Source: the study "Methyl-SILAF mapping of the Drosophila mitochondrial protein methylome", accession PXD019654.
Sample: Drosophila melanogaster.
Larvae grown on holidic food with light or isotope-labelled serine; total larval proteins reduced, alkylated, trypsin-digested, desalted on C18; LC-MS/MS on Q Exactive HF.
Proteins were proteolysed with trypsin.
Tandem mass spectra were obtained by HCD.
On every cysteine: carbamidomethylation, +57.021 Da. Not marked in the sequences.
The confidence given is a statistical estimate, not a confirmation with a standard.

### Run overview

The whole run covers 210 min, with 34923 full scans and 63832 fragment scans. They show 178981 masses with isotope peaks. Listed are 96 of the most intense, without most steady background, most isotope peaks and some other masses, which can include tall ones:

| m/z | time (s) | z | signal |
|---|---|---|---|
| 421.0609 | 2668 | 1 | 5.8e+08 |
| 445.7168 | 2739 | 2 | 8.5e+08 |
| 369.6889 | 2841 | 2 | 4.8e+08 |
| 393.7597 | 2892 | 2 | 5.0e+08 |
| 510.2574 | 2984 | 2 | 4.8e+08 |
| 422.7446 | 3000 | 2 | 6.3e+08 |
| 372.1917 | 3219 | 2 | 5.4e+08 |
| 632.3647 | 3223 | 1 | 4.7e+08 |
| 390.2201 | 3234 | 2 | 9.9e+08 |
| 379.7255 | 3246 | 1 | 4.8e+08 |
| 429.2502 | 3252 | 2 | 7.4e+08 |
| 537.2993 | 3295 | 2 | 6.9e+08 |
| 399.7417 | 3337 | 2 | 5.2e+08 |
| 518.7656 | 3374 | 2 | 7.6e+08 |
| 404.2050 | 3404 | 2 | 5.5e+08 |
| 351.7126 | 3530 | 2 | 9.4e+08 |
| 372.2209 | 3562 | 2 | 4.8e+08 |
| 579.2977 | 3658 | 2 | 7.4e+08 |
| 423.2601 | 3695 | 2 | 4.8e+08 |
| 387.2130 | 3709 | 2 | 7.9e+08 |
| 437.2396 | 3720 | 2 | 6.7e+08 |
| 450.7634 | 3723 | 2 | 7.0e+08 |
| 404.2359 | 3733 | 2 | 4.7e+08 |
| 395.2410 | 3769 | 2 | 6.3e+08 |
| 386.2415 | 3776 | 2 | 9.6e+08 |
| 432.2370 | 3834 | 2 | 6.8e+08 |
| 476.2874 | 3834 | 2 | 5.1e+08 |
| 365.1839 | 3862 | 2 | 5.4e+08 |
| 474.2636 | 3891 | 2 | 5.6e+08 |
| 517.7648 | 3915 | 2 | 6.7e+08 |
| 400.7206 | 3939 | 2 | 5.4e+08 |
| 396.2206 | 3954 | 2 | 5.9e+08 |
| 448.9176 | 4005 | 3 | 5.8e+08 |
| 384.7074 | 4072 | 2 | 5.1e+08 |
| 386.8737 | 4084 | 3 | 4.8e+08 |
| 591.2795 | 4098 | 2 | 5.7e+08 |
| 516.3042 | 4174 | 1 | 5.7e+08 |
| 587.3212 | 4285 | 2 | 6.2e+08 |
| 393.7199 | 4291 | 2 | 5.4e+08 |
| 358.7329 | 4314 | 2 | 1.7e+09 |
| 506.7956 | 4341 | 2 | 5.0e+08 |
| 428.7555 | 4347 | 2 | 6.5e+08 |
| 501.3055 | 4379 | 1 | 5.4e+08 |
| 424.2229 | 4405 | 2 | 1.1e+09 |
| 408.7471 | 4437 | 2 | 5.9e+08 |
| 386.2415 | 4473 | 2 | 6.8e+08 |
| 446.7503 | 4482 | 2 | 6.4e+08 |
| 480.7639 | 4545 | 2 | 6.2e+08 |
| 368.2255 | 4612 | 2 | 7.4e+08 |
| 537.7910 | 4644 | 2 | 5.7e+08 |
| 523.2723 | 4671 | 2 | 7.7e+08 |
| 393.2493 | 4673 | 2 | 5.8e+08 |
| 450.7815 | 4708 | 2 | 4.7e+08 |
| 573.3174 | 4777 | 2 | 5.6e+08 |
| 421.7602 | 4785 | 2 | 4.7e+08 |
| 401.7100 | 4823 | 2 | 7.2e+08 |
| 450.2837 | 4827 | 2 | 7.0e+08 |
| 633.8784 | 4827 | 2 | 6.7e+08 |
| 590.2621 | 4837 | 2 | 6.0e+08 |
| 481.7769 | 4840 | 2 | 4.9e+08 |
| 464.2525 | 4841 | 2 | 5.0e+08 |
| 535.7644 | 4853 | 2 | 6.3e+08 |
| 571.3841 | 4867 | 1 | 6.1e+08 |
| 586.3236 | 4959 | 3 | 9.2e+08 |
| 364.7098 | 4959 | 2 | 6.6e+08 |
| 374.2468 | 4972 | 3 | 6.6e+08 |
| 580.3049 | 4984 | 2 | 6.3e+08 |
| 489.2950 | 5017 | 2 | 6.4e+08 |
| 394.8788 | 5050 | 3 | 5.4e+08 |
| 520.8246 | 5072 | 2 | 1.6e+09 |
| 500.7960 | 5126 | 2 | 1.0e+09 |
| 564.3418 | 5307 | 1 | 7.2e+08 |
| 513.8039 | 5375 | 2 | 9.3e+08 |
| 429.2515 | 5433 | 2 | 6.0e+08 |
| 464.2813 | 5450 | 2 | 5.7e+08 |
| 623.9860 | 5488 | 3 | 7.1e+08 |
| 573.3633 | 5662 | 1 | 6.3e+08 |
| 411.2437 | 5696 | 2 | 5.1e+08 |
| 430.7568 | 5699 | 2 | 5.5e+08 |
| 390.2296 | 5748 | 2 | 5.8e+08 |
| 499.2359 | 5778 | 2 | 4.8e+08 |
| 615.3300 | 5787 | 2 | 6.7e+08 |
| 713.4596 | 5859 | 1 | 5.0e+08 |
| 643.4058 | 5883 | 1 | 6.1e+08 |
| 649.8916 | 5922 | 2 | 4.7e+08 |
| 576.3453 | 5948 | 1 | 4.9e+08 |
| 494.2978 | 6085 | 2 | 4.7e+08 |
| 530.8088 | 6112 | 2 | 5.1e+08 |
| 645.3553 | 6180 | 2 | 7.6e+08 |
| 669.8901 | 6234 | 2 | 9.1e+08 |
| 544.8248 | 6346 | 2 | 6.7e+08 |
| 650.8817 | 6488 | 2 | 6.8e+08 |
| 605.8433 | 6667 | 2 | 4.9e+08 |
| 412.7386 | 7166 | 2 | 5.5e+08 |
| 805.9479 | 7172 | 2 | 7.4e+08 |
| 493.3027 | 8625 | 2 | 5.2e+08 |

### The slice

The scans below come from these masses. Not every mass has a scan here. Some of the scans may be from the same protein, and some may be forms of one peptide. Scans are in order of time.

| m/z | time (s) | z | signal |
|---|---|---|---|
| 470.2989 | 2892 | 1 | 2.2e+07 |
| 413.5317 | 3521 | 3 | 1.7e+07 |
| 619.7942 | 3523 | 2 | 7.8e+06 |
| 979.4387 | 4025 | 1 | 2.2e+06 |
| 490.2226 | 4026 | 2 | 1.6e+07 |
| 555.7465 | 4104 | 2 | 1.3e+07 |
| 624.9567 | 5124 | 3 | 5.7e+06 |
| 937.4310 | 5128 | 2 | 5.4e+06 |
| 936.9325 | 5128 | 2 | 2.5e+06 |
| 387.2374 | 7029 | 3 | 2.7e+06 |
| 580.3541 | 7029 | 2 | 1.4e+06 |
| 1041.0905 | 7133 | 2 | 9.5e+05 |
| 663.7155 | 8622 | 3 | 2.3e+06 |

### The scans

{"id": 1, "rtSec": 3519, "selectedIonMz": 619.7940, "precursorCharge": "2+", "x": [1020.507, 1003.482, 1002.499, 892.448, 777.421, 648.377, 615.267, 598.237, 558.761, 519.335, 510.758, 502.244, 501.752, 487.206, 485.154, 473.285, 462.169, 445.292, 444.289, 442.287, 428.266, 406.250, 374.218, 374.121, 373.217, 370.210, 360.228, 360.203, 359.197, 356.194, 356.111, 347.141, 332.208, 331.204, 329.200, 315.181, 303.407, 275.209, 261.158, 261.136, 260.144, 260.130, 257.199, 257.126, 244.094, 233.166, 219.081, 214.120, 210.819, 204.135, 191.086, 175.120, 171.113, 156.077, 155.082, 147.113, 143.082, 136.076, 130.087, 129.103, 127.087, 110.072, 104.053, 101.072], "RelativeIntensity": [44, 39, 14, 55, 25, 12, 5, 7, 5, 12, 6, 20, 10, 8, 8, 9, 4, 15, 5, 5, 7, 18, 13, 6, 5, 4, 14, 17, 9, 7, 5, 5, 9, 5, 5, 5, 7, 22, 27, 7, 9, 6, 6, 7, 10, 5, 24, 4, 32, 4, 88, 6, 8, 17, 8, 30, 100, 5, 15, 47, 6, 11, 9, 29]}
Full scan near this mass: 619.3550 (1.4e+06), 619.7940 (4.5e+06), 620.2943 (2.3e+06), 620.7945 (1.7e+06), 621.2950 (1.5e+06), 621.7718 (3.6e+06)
Sequences that fit: {"SMQDEELMKK": 0.99}
Protein: Mitochondrial import inner membrane translocase subunit Tim10 (Tim10, Q9W2D6)
Identified fragments: 101.07 [imm Q], 104.05 [imm M], 129.10 [y1-H2O], 130.09 [y1-NH3], 147.11 [y1], 191.09 [a2], 219.08 [b2], 244.09 [int. QD], 257.20 [y2-H2O], 260.14 [int. MK], 275.21 [y2], 347.14 [b3], 356.11 [int. DEE-H2O], 374.12 [int. DEE], 406.25 [y3], 462.17 [b4], 487.21 [int. DEEL], 501.75 [y8-H2O^2], 502.24 [y8-NH3^2], 510.76 [y8^2], 519.34 [y4], 648.38 [y5], 777.42 [y6], 892.45 [y7], 1002.50 [y8-H2O], 1003.48 [y8-NH3], 1020.51 [y8]

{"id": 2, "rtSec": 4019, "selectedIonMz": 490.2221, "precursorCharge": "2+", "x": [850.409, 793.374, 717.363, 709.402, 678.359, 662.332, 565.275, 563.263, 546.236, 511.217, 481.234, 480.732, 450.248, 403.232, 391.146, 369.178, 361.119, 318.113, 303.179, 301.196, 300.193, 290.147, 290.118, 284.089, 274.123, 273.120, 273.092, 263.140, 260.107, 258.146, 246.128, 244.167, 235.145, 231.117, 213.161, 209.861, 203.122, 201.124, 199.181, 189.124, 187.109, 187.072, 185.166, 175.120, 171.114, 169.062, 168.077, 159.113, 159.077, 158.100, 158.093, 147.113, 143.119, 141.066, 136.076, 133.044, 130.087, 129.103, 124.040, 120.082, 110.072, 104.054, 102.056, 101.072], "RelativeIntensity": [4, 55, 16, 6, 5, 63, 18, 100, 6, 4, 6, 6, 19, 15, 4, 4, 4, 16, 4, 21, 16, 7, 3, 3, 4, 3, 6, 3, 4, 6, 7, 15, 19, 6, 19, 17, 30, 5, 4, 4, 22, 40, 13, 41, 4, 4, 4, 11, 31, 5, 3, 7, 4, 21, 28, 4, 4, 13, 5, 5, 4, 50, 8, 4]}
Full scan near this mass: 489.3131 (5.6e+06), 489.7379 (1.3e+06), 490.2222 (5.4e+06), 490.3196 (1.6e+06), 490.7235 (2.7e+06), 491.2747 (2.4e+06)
Sequences that fit: {"GEMVCIDR": 0.99}
Protein: Mitochondrial import inner membrane translocase subunit Tim10 (Tim10, Q9W2D6)
Identified fragments: 102.06 [imm E], 104.05 [imm M], 133.04 [imm C(cam)], 158.09 [y1-NH3], 159.08 [a2], 169.06 [b2-H2O], 175.12 [y1], 187.07 [b2], 203.12 [int. MV-CO], 231.12 [int. MV], 246.13 [int. CI-CO], 260.11 [int. VC], 273.12 [y2-NH3], 274.12 [int. CI], 290.12 [a3], 290.15 [y2], 318.11 [b3], 391.15 [int. MVC], 403.23 [y3], 546.24 [y4-NH3], 563.26 [y4], 662.33 [y5], 793.37 [y6]

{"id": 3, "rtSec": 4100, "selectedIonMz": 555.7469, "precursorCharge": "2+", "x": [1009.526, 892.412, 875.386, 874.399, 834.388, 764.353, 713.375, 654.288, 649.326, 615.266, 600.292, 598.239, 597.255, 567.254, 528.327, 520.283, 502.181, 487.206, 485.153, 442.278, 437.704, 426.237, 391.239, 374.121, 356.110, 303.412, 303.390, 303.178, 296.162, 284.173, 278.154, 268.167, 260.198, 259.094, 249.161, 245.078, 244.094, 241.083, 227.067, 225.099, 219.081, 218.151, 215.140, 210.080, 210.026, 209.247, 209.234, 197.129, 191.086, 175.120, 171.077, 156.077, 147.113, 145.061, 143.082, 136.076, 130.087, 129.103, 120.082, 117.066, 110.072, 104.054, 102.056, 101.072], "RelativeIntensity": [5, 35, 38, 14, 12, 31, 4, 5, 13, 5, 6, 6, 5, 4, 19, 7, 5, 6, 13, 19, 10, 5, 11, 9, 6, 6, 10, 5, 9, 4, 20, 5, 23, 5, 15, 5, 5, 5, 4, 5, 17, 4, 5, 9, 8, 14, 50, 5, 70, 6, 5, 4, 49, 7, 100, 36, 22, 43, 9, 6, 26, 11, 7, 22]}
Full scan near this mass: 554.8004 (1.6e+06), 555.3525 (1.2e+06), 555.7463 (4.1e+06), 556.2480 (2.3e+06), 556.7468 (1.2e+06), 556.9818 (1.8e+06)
Compared with scan 1, this peptide measures about 128.09 Da lighter. Recurring here: scan 1's b2 and y1. Shifted by that mass: that scan's y3 to 278.15 (y2 here), y4 to 391.24 (y3 here), y5 to 520.28 (y4 here), y6 to 649.33 (y5 here), y7 to 764.35 (y6 here).
Sequences that fit: {"SMQDEELMK": 0.99}
Protein: Mitochondrial import inner membrane translocase subunit Tim10 (Tim10, Q9W2D6)
Identified fragments: 101.07 [imm Q], 102.06 [imm E], 104.05 [imm M], 129.10 [y1-H2O], 130.09 [y1-NH3], 147.11 [y1], 191.09 [a2], 219.08 [b2], 278.15 [y2], 356.11 [int. DEE-H2O], 374.12 [int. DEE], 391.24 [y3], 437.70 [y7-H2O^2], 487.21 [int. DEEL], 502.18 [int. QDEE], 520.28 [y4], 649.33 [y5], 764.35 [y6], 874.40 [y7-H2O], 875.39 [y7-NH3], 892.41 [y7]

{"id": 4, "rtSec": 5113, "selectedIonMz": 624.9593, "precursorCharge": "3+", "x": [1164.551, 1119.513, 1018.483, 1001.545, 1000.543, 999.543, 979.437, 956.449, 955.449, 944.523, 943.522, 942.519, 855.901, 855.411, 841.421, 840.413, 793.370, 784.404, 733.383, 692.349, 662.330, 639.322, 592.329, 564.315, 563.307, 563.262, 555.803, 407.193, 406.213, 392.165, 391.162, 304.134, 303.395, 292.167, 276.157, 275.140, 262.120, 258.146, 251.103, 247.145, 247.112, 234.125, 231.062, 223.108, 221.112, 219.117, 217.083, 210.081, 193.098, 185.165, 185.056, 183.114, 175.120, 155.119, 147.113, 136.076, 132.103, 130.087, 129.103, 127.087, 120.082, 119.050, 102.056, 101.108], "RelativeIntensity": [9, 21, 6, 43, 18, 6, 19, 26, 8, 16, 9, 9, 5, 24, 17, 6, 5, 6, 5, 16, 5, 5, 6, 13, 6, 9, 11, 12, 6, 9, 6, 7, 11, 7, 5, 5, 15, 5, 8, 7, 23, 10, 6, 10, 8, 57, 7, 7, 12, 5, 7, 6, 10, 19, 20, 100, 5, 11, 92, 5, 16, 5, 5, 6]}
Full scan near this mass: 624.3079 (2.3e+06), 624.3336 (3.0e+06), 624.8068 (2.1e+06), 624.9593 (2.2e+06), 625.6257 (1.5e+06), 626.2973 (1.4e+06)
Against scan 2, this peptide measures about 893.43 Da heavier. Shared peaks include that scan's y1, y4, y5 and y6.
Sequences that fit: {"YSESELGKGEMVCIDR": 0.99}
Protein: Mitochondrial import inner membrane translocase subunit Tim10 (Tim10, Q9W2D6)
Identified fragments: 101.11 [imm K], 102.06 [imm E], 136.08 [imm Y], 175.12 [y1], 223.11 [a2], 251.10 [b2], 563.26 [y4], 639.32 [y11^2], 662.33 [y5], 793.37 [y6], 979.44 [y8], 1164.55 [y10]

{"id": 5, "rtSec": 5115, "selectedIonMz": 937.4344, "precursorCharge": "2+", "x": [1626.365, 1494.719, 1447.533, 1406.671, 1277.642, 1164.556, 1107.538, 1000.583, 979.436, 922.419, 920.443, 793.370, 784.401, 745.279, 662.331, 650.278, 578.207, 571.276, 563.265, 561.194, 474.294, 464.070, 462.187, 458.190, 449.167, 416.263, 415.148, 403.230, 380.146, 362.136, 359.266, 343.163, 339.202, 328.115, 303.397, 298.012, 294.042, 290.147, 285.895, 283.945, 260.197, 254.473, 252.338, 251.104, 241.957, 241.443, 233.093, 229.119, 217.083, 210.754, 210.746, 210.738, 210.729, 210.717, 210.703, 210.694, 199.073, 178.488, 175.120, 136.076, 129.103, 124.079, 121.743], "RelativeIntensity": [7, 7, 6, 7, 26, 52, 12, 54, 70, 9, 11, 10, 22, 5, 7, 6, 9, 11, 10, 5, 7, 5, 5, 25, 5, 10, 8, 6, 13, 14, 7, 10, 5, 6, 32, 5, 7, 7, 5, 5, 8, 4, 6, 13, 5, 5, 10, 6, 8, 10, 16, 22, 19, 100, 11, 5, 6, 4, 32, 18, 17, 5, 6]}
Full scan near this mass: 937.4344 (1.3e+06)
Sequences that fit: {"YSESELGKGEMVCIDR as its M+1 isotope": 0.99}
Protein: Mitochondrial import inner membrane translocase subunit Tim10 (Tim10, Q9W2D6)
Identified fragments: 136.08 [imm Y], 175.12 [y1], 233.09 [b2-H2O], 251.10 [b2], 290.15 [y2], 362.14 [b3-H2O], 380.15 [b3], 403.23 [y3], 449.17 [b4-H2O], 563.27 [y4], 578.21 [b5-H2O], 662.33 [y5], 793.37 [y6], 922.42 [y7], 979.44 [y8], 1107.54 [y9], 1164.56 [y10], 1277.64 [y11], 1406.67 [y12]

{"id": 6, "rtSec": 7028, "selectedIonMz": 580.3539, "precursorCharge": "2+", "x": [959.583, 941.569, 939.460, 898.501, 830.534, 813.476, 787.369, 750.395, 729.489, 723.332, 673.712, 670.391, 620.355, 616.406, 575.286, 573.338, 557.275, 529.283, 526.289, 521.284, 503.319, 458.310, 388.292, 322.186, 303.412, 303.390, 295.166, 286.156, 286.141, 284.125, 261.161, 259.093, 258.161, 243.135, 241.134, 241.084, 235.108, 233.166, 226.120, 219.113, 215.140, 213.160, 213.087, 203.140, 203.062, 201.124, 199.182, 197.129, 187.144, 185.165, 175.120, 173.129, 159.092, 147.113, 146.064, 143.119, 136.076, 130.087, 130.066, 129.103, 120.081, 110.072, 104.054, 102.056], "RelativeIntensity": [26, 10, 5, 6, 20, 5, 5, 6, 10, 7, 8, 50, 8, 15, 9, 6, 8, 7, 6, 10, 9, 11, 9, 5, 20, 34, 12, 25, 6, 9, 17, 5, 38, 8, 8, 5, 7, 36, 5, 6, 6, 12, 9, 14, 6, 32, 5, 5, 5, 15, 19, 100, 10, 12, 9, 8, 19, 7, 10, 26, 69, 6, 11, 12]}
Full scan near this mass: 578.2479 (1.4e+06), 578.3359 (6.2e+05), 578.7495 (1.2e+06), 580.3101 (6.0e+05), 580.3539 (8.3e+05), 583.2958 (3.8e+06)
Sequences that fit: {"SIETLIDKLK": 0.99}
Protein: EG:132E8.3 protein (Dmel\CG3719, O76877)
Identified fragments: 102.06 [imm E], 129.10 [y1-H2O], 130.09 [y1-NH3], 147.11 [y1], 173.13 [a2], 201.12 [b2], 388.29 [y3], 503.32 [y4], 526.29 [b5-H2O], 616.41 [y5], 729.49 [y6], 830.53 [y7], 941.57 [y8-H2O], 959.58 [y8]

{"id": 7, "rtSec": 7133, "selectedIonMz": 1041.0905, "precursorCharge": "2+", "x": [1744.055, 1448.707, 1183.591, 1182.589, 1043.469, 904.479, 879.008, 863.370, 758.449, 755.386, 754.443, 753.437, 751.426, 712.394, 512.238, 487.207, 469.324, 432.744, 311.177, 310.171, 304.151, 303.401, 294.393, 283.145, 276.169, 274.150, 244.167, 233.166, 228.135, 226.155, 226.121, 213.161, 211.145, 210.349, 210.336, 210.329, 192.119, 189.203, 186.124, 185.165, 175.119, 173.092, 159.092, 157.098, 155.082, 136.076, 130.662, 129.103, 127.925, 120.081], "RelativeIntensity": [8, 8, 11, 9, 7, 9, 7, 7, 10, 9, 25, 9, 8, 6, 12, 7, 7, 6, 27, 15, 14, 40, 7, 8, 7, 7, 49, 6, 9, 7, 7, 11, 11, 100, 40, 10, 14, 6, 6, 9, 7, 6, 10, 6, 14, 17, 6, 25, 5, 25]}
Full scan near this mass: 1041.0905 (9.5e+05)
Sequences that fit: none found

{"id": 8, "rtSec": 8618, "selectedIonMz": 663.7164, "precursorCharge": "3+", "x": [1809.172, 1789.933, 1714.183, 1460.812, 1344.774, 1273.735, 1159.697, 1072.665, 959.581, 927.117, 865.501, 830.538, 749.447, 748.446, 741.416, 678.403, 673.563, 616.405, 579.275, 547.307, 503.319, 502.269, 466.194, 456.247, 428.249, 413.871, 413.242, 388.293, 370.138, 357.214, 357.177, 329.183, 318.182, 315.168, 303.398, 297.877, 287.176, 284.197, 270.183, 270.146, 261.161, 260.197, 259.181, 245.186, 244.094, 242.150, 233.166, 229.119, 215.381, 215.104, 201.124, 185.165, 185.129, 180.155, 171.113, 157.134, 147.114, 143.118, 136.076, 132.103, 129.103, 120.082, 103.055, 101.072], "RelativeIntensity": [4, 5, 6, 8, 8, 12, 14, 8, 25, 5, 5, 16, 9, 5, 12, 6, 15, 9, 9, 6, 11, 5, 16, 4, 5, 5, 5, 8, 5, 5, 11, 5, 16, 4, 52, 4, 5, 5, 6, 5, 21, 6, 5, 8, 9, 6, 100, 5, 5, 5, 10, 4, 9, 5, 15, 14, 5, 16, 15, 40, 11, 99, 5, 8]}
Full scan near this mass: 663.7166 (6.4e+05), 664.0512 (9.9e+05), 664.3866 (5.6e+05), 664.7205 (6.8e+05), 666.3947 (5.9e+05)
Relative to scan 6, the neutral mass is about 829.43 Da heavier. Recurring here: that scan's y1, y3, y4, y5, y7 and y8.
Sequences that fit: {"FIGLVDANSIETLIDKLK": 0.99}
Protein: EG:132E8.3 protein (Dmel\CG3719, O76877)
Identified fragments: 120.08 [imm F], 129.10 [y1-H2O], 143.12 [int. IG-CO], 147.11 [y1], 171.11 [int. IG], 201.12 [int. SI], 215.10 [int. VD], 229.12 [int. ID], 233.17 [a2], 260.20 [y2], 261.16 [b2], 270.18 [int. GLV], 284.20 [int. IGL], 315.17 [int. NSI], 318.18 [b3], 357.21 [int. IDK], 388.29 [y3], 503.32 [y4], 616.41 [y5], 830.54 [y7], 959.58 [y8], 1072.67 [y9], 1159.70 [y10], 1273.74 [y11], 1344.77 [y12]

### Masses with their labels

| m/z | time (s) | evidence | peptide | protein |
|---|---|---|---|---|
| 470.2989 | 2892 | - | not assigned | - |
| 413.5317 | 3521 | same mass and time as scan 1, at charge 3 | SMQDEELMKK | Tim10 |
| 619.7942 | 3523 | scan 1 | SMQDEELMKK | Tim10 |
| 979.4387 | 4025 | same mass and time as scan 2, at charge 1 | GEMVCIDR | Tim10 |
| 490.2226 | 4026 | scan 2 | GEMVCIDR | Tim10 |
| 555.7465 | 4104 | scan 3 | SMQDEELMK | Tim10 |
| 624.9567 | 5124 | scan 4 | YSESELGKGEMVCIDR | Tim10 |
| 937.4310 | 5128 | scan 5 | YSESELGKGEMVCIDR as its M+1 isotope | Tim10 |
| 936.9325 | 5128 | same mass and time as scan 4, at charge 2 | YSESELGKGEMVCIDR | Tim10 |
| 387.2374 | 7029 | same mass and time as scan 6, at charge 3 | SIETLIDKLK | EG:132E8.3 protein (O76877) |
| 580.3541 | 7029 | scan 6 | SIETLIDKLK | EG:132E8.3 protein (O76877) |
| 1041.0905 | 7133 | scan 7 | not assigned | - |
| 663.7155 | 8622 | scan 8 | FIGLVDANSIETLIDKLK | EG:132E8.3 protein (O76877) |

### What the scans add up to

- Scans 1, 2, 3, 4 and 5: 4 peptides of Mitochondrial import inner membrane translocase subunit Tim10 (Tim10, Q9W2D6). These scans cover residues 45-60 and 80-89 of its 92 residues.
- Scans 6 and 8: 2 peptides of EG:132E8.3 protein (Dmel\CG3719, O76877). These scans cover residues 136-153 of its 160 residues.